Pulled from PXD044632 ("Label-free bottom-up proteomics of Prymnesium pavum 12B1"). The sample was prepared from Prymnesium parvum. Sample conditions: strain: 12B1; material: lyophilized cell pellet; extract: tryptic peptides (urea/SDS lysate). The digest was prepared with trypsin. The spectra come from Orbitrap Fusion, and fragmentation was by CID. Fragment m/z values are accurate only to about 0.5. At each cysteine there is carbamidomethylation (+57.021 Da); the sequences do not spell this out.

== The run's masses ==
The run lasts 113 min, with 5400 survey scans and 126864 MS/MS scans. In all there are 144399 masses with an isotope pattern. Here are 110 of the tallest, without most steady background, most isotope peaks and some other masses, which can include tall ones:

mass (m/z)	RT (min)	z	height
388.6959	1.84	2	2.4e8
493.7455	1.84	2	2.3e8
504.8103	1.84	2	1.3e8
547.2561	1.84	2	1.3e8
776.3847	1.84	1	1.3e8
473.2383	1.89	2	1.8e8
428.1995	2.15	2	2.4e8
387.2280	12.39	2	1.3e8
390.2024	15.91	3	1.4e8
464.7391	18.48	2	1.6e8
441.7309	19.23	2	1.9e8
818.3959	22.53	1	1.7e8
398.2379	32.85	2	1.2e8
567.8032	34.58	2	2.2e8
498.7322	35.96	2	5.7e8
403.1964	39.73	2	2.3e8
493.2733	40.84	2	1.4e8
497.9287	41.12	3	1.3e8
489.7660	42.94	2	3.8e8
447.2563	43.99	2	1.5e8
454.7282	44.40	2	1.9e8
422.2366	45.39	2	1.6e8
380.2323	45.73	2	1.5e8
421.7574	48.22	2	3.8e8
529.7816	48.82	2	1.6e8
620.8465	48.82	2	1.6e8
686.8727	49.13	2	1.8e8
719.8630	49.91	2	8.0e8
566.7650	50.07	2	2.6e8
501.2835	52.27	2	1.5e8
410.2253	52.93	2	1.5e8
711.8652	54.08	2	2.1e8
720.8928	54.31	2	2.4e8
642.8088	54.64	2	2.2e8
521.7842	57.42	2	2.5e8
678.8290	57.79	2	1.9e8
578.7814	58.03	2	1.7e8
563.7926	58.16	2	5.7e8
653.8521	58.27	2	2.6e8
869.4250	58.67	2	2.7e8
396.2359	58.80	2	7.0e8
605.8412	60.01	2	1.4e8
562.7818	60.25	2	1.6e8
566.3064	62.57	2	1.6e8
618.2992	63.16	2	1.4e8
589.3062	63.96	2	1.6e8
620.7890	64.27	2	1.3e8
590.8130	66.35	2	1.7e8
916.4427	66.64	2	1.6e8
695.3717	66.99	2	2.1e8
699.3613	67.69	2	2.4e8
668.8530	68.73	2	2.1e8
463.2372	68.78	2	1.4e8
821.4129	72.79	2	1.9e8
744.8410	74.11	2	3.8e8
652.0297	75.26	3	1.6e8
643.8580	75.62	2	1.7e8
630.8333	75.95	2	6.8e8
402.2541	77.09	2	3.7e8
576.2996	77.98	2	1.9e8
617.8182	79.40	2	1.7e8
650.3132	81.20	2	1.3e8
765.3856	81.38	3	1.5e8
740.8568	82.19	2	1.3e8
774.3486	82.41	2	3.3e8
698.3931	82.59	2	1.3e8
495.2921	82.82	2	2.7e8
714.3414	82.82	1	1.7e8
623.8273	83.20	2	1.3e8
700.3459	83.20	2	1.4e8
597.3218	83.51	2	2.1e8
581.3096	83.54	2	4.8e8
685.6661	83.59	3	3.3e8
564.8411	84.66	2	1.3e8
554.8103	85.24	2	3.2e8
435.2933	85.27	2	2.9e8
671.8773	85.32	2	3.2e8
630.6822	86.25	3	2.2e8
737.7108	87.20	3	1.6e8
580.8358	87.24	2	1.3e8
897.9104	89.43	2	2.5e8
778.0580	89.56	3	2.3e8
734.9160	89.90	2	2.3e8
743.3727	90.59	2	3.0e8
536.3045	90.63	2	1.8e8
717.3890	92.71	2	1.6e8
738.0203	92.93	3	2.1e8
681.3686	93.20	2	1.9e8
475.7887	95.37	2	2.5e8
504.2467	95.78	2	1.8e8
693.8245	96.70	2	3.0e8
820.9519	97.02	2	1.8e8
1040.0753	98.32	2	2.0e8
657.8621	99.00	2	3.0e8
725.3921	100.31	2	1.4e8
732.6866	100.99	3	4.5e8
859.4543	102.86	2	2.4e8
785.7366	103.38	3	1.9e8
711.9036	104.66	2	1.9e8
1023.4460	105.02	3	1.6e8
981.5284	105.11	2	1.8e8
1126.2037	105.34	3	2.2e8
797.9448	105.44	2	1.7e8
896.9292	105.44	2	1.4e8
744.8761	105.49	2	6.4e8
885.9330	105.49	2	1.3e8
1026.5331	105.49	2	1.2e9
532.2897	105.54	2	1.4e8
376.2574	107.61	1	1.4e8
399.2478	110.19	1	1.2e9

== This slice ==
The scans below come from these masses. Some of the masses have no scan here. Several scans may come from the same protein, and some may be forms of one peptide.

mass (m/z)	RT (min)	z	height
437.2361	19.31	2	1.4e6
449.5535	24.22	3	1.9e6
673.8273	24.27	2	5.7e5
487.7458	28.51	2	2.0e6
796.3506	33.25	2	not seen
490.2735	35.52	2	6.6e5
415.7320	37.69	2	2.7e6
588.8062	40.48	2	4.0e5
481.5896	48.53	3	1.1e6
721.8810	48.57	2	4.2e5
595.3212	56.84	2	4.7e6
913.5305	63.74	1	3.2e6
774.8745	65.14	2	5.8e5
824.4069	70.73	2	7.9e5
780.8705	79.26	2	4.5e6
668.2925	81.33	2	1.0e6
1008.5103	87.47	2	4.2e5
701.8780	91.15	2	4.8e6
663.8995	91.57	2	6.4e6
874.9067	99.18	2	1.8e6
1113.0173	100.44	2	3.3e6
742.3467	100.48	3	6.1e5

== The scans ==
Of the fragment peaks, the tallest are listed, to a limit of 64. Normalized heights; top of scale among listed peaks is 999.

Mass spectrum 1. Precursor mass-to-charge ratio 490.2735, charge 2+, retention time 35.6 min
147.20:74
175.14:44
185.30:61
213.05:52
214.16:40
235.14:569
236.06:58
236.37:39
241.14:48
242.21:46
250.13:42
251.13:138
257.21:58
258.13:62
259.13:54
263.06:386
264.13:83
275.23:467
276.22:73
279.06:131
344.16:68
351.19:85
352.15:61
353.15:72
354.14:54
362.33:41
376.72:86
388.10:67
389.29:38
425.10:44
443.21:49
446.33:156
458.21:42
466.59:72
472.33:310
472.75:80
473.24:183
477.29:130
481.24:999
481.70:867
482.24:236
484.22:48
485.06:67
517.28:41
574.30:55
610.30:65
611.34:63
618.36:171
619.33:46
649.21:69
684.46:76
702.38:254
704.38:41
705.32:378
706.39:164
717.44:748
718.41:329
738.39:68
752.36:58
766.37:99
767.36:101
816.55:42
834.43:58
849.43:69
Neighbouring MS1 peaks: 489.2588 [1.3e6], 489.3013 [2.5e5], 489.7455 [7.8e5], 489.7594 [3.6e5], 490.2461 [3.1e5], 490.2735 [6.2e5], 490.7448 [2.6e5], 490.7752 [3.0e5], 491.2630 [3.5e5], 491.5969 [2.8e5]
Annotation:
y1: 147.20
y2: 275.23
y5: 618.36
y6: 717.44
b2: 263.06
b3: 362.33
b4: 477.29
b6: 705.32
y2-H2O: 257.21
b3-H2O: 344.16
a2: 235.14
precursor-H2O++: 481.24
y5 M+1: 619.33
b6 M+1: 706.39
y6 M+1: 718.41
Ranked matches:
#1 YVVDIDKK (prob. 0.99)

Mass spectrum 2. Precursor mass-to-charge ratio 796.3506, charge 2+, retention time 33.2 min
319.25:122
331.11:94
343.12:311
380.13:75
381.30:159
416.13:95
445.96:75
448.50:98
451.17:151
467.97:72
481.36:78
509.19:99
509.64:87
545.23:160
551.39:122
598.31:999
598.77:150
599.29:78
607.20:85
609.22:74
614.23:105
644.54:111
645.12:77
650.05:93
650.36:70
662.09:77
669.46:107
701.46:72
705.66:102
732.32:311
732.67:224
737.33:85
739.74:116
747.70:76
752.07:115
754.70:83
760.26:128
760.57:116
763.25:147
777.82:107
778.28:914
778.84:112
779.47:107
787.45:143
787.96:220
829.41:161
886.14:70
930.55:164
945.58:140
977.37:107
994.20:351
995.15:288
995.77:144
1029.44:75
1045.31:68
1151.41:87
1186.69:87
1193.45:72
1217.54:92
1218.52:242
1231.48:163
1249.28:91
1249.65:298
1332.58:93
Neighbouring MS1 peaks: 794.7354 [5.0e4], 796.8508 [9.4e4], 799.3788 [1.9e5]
Annotation:
y3: 343.12
y6: 598.31
y7: 669.46
y8: 829.41
y9: 930.55
y10: 1045.31
y12: 1217.54
y12++: 609.22
y13: 1332.58
b5: 445.96
b7: 662.09
b8: 763.25
b10: 994.20
b13: 1249.65
b13-H2O: 1231.48
precursor-H2O++: 787.45
Ranked matches:
#1 SATDATDTCAPSAPAR (prob. 0.99)

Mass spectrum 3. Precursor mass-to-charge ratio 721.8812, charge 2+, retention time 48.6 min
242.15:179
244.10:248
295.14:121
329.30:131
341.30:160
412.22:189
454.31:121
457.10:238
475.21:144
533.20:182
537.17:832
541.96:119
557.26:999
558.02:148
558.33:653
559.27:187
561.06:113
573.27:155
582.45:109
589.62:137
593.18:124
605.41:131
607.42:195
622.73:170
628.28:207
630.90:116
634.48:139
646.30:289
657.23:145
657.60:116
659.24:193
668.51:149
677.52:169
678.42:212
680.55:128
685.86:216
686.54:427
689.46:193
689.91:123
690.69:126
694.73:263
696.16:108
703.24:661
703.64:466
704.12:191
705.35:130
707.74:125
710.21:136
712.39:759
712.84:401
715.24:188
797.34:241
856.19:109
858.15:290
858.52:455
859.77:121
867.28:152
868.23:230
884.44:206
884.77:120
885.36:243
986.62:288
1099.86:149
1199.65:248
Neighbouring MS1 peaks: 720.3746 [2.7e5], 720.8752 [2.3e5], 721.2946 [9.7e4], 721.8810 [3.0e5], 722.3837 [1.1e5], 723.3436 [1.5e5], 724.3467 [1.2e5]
Annotation:
y2: 244.10
y6: 646.30
y8: 858.52
y9: 986.62
y13++: 678.42
b5: 457.10
b8: 797.34
b9: 884.44
b12: 1199.65
y6-H2O: 628.28
b9-NH3: 867.28
a6: 557.26
precursor-H2O++: 712.39
Ranked matches:
#1 SGAQLKPDSAPFPK (prob. 0.99)

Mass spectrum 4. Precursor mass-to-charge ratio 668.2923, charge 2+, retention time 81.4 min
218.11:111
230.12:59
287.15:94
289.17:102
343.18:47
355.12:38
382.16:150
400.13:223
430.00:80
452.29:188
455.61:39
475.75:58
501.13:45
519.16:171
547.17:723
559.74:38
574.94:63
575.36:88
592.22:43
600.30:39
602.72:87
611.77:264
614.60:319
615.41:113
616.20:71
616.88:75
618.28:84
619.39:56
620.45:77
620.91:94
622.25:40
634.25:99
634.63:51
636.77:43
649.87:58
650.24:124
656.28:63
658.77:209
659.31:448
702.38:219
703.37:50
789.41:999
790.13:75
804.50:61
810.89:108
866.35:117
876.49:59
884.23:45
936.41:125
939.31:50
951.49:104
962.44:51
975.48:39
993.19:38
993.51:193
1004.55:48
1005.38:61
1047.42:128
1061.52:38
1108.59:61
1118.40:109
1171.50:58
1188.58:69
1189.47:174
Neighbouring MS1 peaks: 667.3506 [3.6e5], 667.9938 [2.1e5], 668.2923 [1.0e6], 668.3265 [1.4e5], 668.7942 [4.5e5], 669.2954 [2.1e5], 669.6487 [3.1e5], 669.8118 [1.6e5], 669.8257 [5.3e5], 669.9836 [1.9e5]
Annotation:
y2: 218.11
y3: 289.17
y4: 452.29
y6: 702.38
y7: 789.41
y8: 936.41
y9: 993.51
y10: 1108.59
y12++: 611.77
b4: 343.18
b5: 400.13
b6: 547.17
b7: 634.25
b9: 884.23
b10: 1047.42
b11: 1118.40
b12: 1189.47
y9-H2O: 975.48
y12-H2O++: 602.72
b5-H2O: 382.16
b9-H2O: 866.35
b12-H2O: 1171.50
precursor-H2O++: 659.31
Ranked matches:
#1 (+42.01)-AGGDGFSSYYAAK (prob. 0.99)

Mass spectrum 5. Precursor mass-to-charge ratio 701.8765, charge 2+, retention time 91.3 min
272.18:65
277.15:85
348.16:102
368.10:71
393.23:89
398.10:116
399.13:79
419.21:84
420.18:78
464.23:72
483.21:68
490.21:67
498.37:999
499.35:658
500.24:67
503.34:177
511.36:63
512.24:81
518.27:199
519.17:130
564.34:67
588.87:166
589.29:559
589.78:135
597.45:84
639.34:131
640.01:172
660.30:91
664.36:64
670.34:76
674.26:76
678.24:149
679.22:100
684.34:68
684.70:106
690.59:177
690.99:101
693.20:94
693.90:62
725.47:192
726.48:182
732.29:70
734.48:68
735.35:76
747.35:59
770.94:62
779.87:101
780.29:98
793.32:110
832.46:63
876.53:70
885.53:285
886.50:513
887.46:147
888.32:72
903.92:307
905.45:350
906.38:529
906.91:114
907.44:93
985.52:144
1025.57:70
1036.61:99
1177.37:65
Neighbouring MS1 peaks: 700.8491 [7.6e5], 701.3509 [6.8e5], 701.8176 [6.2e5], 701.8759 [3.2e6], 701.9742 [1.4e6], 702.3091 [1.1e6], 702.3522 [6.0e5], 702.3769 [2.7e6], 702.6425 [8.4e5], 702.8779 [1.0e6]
Annotation:
y4: 498.37
y7: 725.47
y8: 885.53
b2: 277.15
b3: 348.16
b4: 419.21
b5: 518.27
b6: 678.24
b7: 735.35
b9: 905.45
b6-H2O: 660.30
a5: 490.21
precursor-H2O++: 693.20
Ranked matches:
#1 FEAAVCGGIPIIR (prob. 0.99)

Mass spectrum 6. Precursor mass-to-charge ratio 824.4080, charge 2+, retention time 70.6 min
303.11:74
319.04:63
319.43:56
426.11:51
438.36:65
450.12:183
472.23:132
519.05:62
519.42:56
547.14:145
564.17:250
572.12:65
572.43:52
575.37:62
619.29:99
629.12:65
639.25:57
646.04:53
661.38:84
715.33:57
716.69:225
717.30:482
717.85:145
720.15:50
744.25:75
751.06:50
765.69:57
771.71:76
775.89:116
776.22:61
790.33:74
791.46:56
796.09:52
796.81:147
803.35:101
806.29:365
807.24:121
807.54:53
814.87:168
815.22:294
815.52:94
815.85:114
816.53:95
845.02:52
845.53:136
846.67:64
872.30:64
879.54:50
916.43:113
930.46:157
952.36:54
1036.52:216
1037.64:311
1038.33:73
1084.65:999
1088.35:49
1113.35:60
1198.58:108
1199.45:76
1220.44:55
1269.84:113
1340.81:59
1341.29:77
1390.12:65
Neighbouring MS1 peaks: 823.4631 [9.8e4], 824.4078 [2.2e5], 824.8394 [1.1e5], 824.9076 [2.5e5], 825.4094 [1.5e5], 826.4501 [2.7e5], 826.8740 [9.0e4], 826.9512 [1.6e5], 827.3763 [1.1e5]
Annotation:
y3: 319.04
y8: 845.53
y9: 916.43
y11: 1084.65
y12: 1198.58
y13: 1269.84
y14: 1340.81
y15++: 751.06
b4: 450.12
b5: 564.17
b6: 661.38
b8: 803.35
b11: 1088.35
b5-NH3: 547.14
b7-NH3: 715.33
precursor-H2O++: 815.22
y8 M+1: 846.67
Ranked matches:
#1 FCAANPAAADVQIATK (prob. 0.99)

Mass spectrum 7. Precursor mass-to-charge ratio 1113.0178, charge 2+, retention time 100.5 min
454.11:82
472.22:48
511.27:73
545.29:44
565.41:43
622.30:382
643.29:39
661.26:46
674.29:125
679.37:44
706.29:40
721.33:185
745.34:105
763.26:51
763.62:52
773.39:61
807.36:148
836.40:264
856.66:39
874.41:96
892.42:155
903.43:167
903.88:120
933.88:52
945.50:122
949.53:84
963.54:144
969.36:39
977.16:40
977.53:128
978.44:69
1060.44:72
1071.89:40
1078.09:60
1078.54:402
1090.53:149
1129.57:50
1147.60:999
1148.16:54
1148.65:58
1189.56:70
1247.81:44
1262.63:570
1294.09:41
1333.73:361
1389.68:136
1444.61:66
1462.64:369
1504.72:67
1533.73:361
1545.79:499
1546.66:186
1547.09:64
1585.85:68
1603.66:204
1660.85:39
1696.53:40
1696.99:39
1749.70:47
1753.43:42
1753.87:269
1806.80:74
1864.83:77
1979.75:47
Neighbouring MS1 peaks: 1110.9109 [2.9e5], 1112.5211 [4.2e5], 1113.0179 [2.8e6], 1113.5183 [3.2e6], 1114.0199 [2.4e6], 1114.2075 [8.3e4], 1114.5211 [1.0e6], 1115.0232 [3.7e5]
Annotation:
y6: 622.30
y7: 721.33
y8: 836.40
y9: 949.53
y11: 1147.60
y12: 1262.63
y13: 1333.73
y14: 1462.64
y15: 1533.73
y17: 1753.87
y18++: 933.88
b5: 472.22
b8: 763.26
b9: 892.42
b10: 963.54
b11: 1078.54
b14: 1389.68
b15: 1504.72
b16: 1603.66
b17: 1660.85
b19: 1864.83
y11-H2O: 1129.57
y14-H2O: 1444.61
b5-H2O: 454.11
b6-H2O: 511.27
b7-H2O: 674.29
b8-H2O: 745.34
b9-H2O: 874.41
b10-H2O: 945.50
b11-H2O: 1060.44
b16-H2O: 1585.85
Ranked matches:
#1 EASALGYAEADPTLDVGGFDAR (prob. 0.99)

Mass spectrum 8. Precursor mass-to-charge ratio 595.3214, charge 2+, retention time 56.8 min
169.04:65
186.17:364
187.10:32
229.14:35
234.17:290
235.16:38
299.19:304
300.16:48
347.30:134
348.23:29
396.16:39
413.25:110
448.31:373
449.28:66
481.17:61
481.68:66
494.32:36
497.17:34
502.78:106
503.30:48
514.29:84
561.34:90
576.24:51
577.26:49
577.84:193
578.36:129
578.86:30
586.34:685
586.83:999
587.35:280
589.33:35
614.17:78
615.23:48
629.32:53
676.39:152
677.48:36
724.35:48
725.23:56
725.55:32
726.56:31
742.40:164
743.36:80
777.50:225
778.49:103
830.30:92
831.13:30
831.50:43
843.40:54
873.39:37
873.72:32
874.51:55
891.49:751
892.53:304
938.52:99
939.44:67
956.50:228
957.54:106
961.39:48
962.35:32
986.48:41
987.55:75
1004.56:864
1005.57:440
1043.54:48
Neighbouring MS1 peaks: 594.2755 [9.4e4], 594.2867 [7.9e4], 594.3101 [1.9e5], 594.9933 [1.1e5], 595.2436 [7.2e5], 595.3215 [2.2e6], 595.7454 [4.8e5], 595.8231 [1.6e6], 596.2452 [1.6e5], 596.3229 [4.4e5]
Annotation:
y2: 234.17
y3: 347.30
y4: 448.31
y5: 561.34
y6: 676.39
y7: 777.50
y8: 891.49
y9: 1004.56
y9++: 502.78
b2: 186.17
b3: 299.19
b4: 413.25
b5: 514.29
b6: 629.32
b7: 742.40
b8: 843.40
b9: 956.50
b10: 1043.54
y8-NH3: 874.51
y9-H2O: 986.48
y9-NH3: 987.55
b2-NH3: 169.04
b4-NH3: 396.16
b5-NH3: 497.17
b7-H2O: 724.35
b9-H2O: 938.52
precursor-H2O++: 586.34
y4 M+1: 449.28
y6 M+1: 677.48
b7 M+1: 743.36
y7 M+1: 778.49
y8 M+1: 892.53
b9 M+1: 957.54
y9 M+1: 1005.57
Ranked matches:
#1 GQLNTDITISK (prob. 0.99)

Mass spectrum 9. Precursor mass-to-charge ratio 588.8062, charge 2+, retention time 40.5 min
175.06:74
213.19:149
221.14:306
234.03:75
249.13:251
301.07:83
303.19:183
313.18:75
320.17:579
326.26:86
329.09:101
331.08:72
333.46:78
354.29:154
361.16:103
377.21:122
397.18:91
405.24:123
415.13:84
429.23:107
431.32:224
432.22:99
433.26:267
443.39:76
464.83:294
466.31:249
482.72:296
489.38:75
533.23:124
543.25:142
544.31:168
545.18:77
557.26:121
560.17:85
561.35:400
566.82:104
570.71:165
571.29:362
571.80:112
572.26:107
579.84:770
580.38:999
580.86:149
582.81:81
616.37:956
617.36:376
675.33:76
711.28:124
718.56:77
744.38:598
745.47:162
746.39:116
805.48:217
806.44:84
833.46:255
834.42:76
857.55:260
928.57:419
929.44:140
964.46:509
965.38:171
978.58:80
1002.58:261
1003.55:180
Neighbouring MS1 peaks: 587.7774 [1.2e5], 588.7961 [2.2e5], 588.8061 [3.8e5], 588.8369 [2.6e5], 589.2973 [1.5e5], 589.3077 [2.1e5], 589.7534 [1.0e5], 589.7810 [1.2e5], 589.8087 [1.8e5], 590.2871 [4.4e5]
Annotation:
y1: 175.06
y2: 303.19
y3: 431.32
y5: 616.37
y6: 744.38
y7: 857.55
y7++: 429.23
y8: 928.57
y8++: 464.83
b2: 249.13
b3: 320.17
b4: 433.26
b5: 561.35
b9: 1002.58
b5-H2O: 543.25
b5-NH3: 544.31
a2: 221.14
a4: 405.24
a7: 718.56
precursor-H2O++: 579.84
b5-NH3 M+1: 545.18
y5 M+1: 617.36
y6 M+1: 745.47
y8 M+1: 929.44
b9 M+1: 1003.55
Ranked matches:
#1 TFALQGQQQR (prob. 0.99)

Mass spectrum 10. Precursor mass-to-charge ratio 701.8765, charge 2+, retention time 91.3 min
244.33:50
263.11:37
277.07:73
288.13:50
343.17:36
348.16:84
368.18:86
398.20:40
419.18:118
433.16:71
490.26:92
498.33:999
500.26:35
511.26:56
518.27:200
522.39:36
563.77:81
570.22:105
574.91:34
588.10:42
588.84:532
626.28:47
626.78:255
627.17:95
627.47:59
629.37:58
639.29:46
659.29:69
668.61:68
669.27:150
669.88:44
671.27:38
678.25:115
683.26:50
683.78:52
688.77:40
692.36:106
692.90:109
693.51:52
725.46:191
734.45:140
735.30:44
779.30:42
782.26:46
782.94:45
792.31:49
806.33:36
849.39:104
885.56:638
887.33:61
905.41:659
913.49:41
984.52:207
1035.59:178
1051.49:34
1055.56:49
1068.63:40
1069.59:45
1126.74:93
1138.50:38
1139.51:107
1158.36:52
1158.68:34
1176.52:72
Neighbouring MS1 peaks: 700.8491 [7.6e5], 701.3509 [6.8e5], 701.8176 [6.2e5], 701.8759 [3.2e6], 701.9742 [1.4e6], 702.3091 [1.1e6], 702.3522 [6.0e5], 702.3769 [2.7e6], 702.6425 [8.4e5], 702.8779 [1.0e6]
The same precursor as scan 5 and at about the same time. Recurring here: that scan's b4, b5, b6, b7, b9, y4, y7 and y8.
Annotation:
y2: 288.13
y4: 498.33
y7: 725.46
y8: 885.56
y9: 984.52
y10: 1055.56
y11: 1126.74
y11++: 563.77
b2: 277.07
b3: 348.16
b4: 419.18
b5: 518.27
b6: 678.25
b7: 735.30
b8: 792.31
b9: 905.41
b5-H2O: 500.26
b9-H2O: 887.33
a5: 490.26
precursor-H2O++: 692.90
Ranked matches:
#1 FEAAVCGGIPIIR (prob. 0.99)

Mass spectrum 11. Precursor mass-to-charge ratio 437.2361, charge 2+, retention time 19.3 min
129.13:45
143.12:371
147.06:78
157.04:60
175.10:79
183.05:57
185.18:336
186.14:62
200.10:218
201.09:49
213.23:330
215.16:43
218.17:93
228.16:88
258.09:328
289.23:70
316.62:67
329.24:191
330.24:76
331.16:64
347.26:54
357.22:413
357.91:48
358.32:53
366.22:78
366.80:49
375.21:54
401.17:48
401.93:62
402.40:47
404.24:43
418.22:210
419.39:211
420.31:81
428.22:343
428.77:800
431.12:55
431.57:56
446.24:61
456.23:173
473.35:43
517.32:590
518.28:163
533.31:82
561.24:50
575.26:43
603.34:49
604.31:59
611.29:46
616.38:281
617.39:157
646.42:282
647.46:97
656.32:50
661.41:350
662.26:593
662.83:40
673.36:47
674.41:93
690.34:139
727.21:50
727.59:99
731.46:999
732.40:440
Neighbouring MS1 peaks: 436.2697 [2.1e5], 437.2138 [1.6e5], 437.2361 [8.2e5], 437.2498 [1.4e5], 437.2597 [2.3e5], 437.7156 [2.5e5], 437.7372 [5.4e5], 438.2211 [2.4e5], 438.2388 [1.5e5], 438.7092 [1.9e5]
Annotation:
y1: 147.06
y2: 218.17
y3: 289.23
y4: 418.22
y5: 517.32
y6: 616.38
y7: 731.46
y7++: 366.22
b2: 143.12
b3: 258.09
b4: 357.22
b5: 456.23
b7: 656.32
y1-H2O: 129.13
y2-H2O: 200.10
a4: 329.24
precursor-H2O++: 428.22
y5 M+1: 518.28
y7 M+1: 732.40
Ranked matches:
#1 AADVVEAAK (prob. 0.99)

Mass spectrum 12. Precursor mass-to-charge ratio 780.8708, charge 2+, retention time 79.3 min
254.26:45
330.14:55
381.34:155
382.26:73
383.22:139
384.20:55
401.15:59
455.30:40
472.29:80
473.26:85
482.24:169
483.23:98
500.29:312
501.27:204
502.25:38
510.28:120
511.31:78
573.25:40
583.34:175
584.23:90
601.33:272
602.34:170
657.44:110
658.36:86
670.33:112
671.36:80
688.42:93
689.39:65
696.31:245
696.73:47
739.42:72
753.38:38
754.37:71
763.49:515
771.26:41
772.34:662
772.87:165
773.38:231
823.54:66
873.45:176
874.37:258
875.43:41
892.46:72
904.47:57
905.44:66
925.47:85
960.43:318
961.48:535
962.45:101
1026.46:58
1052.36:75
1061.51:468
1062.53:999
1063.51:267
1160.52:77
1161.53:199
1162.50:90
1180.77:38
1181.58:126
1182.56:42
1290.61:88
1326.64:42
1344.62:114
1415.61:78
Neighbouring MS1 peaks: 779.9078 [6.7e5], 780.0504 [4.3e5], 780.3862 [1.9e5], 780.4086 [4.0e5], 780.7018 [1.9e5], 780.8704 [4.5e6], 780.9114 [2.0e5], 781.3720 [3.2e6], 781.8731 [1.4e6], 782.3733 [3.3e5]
Annotation:
y3: 381.34
y4: 510.28
y5: 657.44
y7: 873.45
y8: 960.43
y9: 1061.51
y10: 1160.52
y12++: 696.31
b4: 401.15
b5: 500.29
b6: 601.33
b7: 688.42
b9: 904.47
y6-H2O: 754.37
b3-H2O: 254.26
b4-H2O: 383.22
b5-H2O: 482.24
b6-H2O: 583.34
b7-H2O: 670.33
b12-NH3: 1326.64
a5: 472.29
a6: 573.25
b6-H2O M+1: 584.23
Ranked matches:
#1 GITEVTSTDFEYAK (prob. 0.99)

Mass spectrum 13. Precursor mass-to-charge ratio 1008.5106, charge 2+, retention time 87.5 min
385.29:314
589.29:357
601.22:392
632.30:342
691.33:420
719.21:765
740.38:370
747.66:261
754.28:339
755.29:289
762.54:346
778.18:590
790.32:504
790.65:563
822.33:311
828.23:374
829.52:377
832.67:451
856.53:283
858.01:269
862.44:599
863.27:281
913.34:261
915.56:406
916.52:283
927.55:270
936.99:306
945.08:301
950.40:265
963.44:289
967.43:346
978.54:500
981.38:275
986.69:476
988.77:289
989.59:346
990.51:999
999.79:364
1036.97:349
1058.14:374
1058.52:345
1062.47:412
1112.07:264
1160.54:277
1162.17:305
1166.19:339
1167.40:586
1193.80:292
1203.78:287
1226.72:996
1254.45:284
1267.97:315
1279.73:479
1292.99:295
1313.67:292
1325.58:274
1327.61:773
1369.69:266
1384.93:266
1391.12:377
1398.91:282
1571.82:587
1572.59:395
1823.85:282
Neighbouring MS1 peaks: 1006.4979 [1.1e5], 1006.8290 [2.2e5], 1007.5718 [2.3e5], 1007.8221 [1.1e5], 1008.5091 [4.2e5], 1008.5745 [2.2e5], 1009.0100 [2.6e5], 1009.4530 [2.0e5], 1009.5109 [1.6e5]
Annotation:
y5: 632.30
y6: 719.21
y9: 1058.52
y11: 1226.72
y12: 1327.61
y13: 1398.91
y16++: 822.33
y18++: 915.56
b9: 790.32
b15: 1384.93
y8-H2O: 927.55
b19-H2O: 1823.85
precursor-H2O++: 999.79
Ranked matches:
#1 ADSVGTSATPALLISDENVR (prob. 0.99)

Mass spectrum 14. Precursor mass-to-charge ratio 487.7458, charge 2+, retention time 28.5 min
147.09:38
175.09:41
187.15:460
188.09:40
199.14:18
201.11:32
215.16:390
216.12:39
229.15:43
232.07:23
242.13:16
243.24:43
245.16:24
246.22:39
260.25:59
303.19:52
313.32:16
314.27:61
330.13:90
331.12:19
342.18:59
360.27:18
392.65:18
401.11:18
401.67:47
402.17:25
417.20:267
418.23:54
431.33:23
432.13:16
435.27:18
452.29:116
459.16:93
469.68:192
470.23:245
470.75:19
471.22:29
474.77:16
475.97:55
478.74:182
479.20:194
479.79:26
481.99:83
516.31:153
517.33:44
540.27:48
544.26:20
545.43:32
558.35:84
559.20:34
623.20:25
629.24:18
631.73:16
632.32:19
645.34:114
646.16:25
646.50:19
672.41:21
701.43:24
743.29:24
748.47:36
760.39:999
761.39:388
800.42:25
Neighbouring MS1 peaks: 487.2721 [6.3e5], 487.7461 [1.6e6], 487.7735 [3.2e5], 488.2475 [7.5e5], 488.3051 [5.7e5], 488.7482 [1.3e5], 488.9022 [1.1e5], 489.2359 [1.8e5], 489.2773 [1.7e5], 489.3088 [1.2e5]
Annotation:
y1: 175.09
y2: 232.07
y3: 303.19
y4: 417.20
y5: 516.31
y6: 645.34
y7: 760.39
b2: 215.16
b3: 330.13
b4: 459.16
b5: 558.35
b6: 672.41
b8: 800.42
b5-H2O: 540.27
a2: 187.15
precursor-H2O++: 478.74
y4 M+1: 418.23
y5 M+1: 517.33
b5 M+1: 559.20
y6 M+1: 646.16
y7 M+1: 761.39
Ranked matches:
#1 TLDEVNAGR (prob. 0.99)

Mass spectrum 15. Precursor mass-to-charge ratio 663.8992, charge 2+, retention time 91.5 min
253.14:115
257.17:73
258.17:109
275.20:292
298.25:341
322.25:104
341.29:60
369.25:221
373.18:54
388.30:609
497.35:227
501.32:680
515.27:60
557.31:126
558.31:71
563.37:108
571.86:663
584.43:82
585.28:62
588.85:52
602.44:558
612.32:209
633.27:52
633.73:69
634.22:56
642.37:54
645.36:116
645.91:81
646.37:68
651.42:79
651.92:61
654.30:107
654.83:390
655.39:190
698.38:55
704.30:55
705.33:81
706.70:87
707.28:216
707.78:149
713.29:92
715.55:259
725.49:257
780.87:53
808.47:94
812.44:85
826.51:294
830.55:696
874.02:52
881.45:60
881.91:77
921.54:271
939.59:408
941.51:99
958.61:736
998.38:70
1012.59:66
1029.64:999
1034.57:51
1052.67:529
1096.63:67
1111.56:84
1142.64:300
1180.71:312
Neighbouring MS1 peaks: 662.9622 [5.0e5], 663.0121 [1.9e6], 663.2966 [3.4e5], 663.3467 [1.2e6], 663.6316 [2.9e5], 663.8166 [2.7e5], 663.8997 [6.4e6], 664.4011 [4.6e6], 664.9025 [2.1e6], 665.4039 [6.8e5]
Annotation:
y2: 275.20
y3: 388.30
y4: 501.32
y5: 602.44
y6: 715.55
y7: 830.55
y8: 958.61
y9: 1029.64
y9++: 515.27
y10: 1142.64
y10++: 571.86
b3: 298.25
b4: 369.25
b5: 497.35
b6: 612.32
b7: 725.49
b8: 826.51
b9: 939.59
b10: 1052.67
b11: 1180.71
y2-H2O: 257.17
y2-NH3: 258.17
y5-H2O: 584.43
y7-H2O: 812.44
y8-NH3: 941.51
y9-NH3: 1012.59
b8-H2O: 808.47
b9-H2O: 921.54
b10-H2O: 1034.57
a4: 341.29
precursor-H2O++: 654.83
Ranked matches:
#1 ALIAQDLTLIQK (prob. 0.99)

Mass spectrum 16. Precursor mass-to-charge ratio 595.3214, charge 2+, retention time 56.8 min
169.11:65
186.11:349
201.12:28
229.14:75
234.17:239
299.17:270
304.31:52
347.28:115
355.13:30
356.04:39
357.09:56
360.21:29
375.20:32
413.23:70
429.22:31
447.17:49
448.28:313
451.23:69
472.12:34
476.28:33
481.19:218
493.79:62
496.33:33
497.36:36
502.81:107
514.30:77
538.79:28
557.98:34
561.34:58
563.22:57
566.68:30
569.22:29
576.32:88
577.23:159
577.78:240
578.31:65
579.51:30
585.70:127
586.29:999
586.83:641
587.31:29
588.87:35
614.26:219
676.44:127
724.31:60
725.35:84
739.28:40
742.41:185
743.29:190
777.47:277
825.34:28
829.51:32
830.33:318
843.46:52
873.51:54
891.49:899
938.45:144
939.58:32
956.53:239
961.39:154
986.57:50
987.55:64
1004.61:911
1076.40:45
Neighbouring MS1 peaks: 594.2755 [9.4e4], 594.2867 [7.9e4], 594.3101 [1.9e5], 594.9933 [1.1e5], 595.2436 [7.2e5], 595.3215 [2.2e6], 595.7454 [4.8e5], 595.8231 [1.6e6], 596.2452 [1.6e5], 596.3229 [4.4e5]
Same precursor as scan 8 and at about the same time. Shared peaks include that scan's y3, y4, y5, y6, y7, y8, y9 and y9++.
Annotation:
y2: 234.17
y3: 347.28
y4: 448.28
y5: 561.34
y6: 676.44
y7: 777.47
y8: 891.49
y9: 1004.61
y9++: 502.81
b2: 186.11
b3: 299.17
b4: 413.23
b5: 514.30
b7: 742.41
b8: 843.46
b9: 956.53
y8-H2O: 873.51
y9-H2O: 986.57
y9-NH3: 987.55
b2-NH3: 169.11
b5-H2O: 496.33
b7-H2O: 724.31
b7-NH3: 725.35
b8-H2O: 825.34
b9-H2O: 938.45
precursor-H2O++: 586.29
Ranked matches:
#1 GQLNTDITISK (prob. 0.99)

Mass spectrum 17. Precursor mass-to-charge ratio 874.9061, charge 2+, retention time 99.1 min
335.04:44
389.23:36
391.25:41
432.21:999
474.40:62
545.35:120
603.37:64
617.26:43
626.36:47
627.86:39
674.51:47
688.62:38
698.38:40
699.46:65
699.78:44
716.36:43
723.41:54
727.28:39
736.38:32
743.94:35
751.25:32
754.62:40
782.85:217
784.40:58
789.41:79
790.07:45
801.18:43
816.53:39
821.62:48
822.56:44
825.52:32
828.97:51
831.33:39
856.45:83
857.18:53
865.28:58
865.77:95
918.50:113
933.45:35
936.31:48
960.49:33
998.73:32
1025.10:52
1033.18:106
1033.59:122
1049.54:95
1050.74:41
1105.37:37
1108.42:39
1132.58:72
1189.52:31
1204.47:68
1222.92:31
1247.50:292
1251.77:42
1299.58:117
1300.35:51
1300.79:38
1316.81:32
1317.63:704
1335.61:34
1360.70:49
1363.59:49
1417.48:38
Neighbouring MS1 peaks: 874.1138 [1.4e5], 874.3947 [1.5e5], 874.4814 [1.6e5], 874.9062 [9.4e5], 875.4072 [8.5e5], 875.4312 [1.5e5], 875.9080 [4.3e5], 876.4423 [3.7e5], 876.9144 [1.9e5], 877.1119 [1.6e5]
Annotation:
y2: 335.04
y3: 432.21
y4: 545.35
y5: 674.51
y6: 789.41
y7: 918.50
y8: 1033.59
y9: 1132.58
y10: 1247.50
y11: 1360.70
y13++: 782.85
b4: 389.23
b6: 617.26
b7: 716.36
b8: 831.33
b9: 960.49
b11: 1204.47
b12: 1317.63
b7-H2O: 698.38
b12-H2O: 1299.58
a5: 474.40
precursor-H2O++: 865.77
Ranked matches:
#1 LAFGIDVDEDEIPCR (prob. 0.99)

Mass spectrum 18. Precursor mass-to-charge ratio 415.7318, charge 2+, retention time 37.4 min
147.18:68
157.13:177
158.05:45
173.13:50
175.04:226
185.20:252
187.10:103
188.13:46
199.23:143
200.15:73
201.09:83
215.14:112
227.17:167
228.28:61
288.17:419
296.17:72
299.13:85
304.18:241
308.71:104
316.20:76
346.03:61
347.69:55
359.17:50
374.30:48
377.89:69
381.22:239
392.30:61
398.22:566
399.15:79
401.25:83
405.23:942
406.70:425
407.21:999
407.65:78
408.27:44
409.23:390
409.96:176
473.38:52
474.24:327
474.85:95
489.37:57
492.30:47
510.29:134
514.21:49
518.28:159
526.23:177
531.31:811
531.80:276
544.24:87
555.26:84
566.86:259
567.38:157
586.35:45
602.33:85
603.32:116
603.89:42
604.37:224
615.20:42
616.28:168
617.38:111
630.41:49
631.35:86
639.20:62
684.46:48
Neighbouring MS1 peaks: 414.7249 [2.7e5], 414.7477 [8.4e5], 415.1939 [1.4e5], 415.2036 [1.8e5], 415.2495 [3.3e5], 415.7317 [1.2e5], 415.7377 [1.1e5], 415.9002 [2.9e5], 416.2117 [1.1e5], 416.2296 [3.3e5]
Annotation:
y1: 147.18
y3: 405.23
y4: 518.28
y5: 631.35
y5++: 316.20
b5: 555.26
b3-NH3: 296.17
b4-NH3: 409.23
precursor-H2O++: 407.21
Ranked matches:
#1 QAILEEK (prob. 0.65)

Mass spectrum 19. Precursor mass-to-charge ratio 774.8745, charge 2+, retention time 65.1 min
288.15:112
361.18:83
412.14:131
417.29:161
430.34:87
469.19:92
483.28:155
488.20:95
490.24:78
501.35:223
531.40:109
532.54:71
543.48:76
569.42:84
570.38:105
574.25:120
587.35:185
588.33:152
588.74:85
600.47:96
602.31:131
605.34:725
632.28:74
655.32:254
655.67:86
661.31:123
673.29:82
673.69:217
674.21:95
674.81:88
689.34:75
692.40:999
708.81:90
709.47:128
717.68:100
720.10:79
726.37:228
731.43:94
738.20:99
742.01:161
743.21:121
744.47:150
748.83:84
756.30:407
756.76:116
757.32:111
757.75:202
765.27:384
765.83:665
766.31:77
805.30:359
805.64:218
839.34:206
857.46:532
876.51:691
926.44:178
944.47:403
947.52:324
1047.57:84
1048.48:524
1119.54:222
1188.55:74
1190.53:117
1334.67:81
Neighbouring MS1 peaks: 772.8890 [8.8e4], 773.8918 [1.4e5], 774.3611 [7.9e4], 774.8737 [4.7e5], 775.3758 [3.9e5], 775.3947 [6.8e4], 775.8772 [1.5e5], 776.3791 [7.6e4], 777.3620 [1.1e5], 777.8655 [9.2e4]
Annotation:
y3: 361.18
y4: 490.24
y5: 605.34
y6: 692.40
y7: 805.30
y8: 876.51
y9: 947.52
y10: 1048.48
y11: 1119.54
y12: 1190.53
b3: 288.15
b5: 430.34
b6: 501.35
b7: 602.31
b8: 673.29
b9: 744.47
b10: 857.46
b11: 944.47
b13: 1188.55
b5-H2O: 412.14
b6-H2O: 483.28
b8-H2O: 655.32
b9-H2O: 726.37
b10-H2O: 839.34
b11-H2O: 926.44
a7: 574.25
precursor-H2O++: 765.83
Ranked matches:
#1 TDAAAATAALSDESVR (prob. 0.99)

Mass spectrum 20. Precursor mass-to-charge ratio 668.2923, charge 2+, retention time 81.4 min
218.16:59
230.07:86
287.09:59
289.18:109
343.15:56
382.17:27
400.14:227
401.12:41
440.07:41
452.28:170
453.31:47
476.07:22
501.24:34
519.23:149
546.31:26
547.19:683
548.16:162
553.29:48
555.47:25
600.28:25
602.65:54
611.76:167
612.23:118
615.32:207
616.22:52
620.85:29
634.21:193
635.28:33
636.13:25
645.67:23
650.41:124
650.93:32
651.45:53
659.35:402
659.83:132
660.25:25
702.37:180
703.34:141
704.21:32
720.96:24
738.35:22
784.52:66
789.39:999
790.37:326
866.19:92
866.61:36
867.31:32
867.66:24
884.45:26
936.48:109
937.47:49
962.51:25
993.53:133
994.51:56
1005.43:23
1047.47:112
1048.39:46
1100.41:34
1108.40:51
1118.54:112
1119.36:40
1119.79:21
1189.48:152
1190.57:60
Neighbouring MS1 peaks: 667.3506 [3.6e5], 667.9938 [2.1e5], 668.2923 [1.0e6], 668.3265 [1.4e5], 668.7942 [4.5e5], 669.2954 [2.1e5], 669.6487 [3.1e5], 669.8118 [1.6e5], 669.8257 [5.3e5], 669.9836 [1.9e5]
The same precursor as scan 4 and at about the same time. Recurring here: scan 4's y2, y3, y4, y6, y7, y8, y9 and y12++.
Annotation:
y2: 218.16
y3: 289.18
y4: 452.28
y5: 615.32
y6: 702.37
y7: 789.39
y8: 936.48
y9: 993.53
y12++: 611.76
b4: 343.15
b5: 400.14
b6: 547.19
b7: 634.21
b9: 884.45
b10: 1047.47
b11: 1118.54
b12: 1189.48
b5-H2O: 382.17
b11-H2O: 1100.41
a6: 519.23
precursor-H2O++: 659.35
b5 M+1: 401.12
y4 M+1: 453.31
b6 M+1: 548.16
b7 M+1: 635.28
y7 M+1: 790.37
y8 M+1: 937.47
y9 M+1: 994.51
b10 M+1: 1048.39
b11 M+1: 1119.36
b12 M+1: 1190.57
Ranked matches:
#1 (+42.01)-AGGDGFSSYYAAK (prob. 0.99)

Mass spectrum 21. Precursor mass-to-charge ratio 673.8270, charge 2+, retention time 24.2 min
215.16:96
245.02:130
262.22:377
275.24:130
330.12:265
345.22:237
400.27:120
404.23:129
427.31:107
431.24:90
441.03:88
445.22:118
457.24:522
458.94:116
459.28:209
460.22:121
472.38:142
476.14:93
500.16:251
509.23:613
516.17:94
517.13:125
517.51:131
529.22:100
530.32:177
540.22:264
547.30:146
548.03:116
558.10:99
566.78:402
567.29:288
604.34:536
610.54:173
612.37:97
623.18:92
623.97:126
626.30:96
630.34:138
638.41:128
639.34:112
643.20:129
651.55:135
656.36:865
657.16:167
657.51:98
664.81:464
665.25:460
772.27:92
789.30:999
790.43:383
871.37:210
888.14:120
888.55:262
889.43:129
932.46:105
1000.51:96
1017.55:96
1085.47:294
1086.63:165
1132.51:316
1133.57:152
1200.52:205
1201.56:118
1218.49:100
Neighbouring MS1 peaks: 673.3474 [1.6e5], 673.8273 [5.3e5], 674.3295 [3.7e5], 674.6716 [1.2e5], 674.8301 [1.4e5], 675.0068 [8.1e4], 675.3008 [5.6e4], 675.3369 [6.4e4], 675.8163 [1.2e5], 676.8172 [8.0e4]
Compared with scan 14, this peptide measures about 372.16 Da heavier. The peaks in common include scan 14's b2, b3 and b4. Shifted by that mass: that scan's y1 to 547.30 (y4 here), y2 to 604.34 (y5 here), y4 to 789.30 (y7 here), y5 to 888.55 (y8 here), y6 to 1017.55 (y9 here).
Annotation:
y2: 262.22
y4: 547.30
y5: 604.34
y7: 789.30
y8: 888.55
y9: 1017.55
y9++: 509.23
y10: 1132.51
y10++: 566.78
b2: 215.16
b3: 330.12
b4: 459.28
b10: 1085.47
b11: 1200.52
y4-H2O: 529.22
y8-NH3: 871.37
b5-H2O: 540.22
a4: 431.24
a5: 530.32
precursor-H2O++: 664.81
y7 M+1: 790.43
y8 M+1: 889.43
b10 M+1: 1086.63
y10 M+1: 1133.57
b11 M+1: 1201.56
Ranked matches:
#1 TLDEVNAGREDK (prob. 0.99)

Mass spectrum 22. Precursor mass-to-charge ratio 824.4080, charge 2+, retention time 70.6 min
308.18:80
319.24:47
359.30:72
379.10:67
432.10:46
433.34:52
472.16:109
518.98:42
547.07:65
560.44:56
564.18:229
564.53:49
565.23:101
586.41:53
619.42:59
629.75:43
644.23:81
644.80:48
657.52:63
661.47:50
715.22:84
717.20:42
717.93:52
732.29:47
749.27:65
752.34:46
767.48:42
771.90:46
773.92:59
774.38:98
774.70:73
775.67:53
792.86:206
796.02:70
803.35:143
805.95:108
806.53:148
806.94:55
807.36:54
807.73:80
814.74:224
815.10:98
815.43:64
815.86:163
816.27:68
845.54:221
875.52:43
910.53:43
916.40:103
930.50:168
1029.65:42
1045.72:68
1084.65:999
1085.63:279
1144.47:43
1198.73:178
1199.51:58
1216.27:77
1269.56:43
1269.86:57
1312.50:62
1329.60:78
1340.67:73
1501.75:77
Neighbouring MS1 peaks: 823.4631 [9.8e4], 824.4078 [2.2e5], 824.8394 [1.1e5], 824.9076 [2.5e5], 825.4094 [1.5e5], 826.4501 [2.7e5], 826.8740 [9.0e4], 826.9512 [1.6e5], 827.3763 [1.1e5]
The same precursor as scan 6 and at about the same time. Shared peaks include scan 6's b8, y3, y8, y9, y11, y12, y13 and y14.
Annotation:
y3: 319.24
y5: 560.44
y7: 774.38
y8: 845.54
y9: 916.40
y11: 1084.65
y12: 1198.73
y13: 1269.86
y14: 1340.67
b2: 308.18
b3: 379.10
b5: 564.18
b7: 732.29
b8: 803.35
b13: 1329.60
b15: 1501.75
b5-NH3: 547.07
b6-NH3: 644.23
b7-NH3: 715.22
b13-NH3: 1312.50
precursor-H2O++: 815.10
y11 M+1: 1085.63
Ranked matches:
#1 FCAANPAAADVQIATK (prob. 0.99)

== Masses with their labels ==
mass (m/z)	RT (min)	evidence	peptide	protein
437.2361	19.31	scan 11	AADVVEAAK	NADP-dependent oxidoreductase domain-containing protein (A0AB34JLK4)
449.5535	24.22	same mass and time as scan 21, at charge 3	TLDEVNAGREDK	Homoserine dehydrogenase (A0AB34KCE0)
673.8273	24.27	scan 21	TLDEVNAGREDK	Homoserine dehydrogenase (A0AB34KCE0)
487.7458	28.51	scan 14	TLDEVNAGR	Homoserine dehydrogenase (A0AB34KCE0)
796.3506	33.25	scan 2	SATDATDTCAPSAPAR	Uncharacterized protein (A0AB34IW25)
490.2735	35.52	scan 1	YVVDIDKK	AAA+ ATPase domain-containing protein (A0AB34JAW5)
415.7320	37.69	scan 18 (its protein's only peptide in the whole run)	QAILEEK (uncertain)	Uncharacterized protein (A0AB34K8Y2), if the peptide is right (rests on one peptide)
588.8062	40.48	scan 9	TFALQGQQQR	Uncharacterized protein (A0AB34IW25)
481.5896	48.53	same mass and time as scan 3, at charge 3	SGAQLKPDSAPFPK	NADP-dependent oxidoreductase domain-containing protein (A0AB34JLK4)
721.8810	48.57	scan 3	SGAQLKPDSAPFPK	NADP-dependent oxidoreductase domain-containing protein (A0AB34JLK4)
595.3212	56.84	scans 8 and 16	GQLNTDITISK	Homoserine dehydrogenase (A0AB34KCE0)
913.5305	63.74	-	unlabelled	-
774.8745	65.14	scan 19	TDAAAATAALSDESVR	Uncharacterized protein (A0AB34IW25)
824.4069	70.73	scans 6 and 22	FCAANPAAADVQIATK	NADP-dependent oxidoreductase domain-containing protein (A0AB34JLK4)
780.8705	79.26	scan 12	GITEVTSTDFEYAK	Homoserine dehydrogenase (A0AB34KCE0)
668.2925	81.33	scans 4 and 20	(+42.01)-AGGDGFSSYYAAK	AAA+ ATPase domain-containing protein (A0AB34JAW5)
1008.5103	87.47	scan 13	ADSVGTSATPALLISDENVR	Uncharacterized protein (A0AB34IW25)
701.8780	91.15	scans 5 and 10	FEAAVCGGIPIIR	Homoserine dehydrogenase (A0AB34KCE0)
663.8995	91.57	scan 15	ALIAQDLTLIQK	Homoserine dehydrogenase (A0AB34KCE0)
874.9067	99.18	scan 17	LAFGIDVDEDEIPCR	Homoserine dehydrogenase (A0AB34KCE0)
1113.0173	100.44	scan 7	EASALGYAEADPTLDVGGFDAR	Homoserine dehydrogenase (A0AB34KCE0)
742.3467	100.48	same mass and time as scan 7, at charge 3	EASALGYAEADPTLDVGGFDAR	Homoserine dehydrogenase (A0AB34KCE0)

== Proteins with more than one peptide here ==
- Scans 1, 4 and 20: 2 peptides of AAA+ ATPase domain-containing protein (AB1Y20_002379, A0AB34JAW5). These scans cover residues 2-14 and 82-89 of its 393 residues.
- Scans 2, 9, 13 and 19: 4 peptides of Uncharacterized protein (AB1Y20_007675, A0AB34IW25). These scans cover residues 705-724, 1285-1294, 1350-1365 and 2053-2068 of its 2084 residues.
- Scans 3, 6, 11 and 22: 3 peptides of NADP-dependent oxidoreductase domain-containing protein (AB1Y20_017260, A0AB34JLK4). These scans cover residues 112-127, 137-145 and 353-366 of its 378 residues.
- Scans 5, 7, 8, 10, 12, 14, 15, 16, 17 and 21: 8 peptides of Homoserine dehydrogenase (AB1Y20_001378, A0AB34KCE0). These scans cover residues 70-80, 146-169, 174-186, 228-249 and 258-286 of its 469 residues.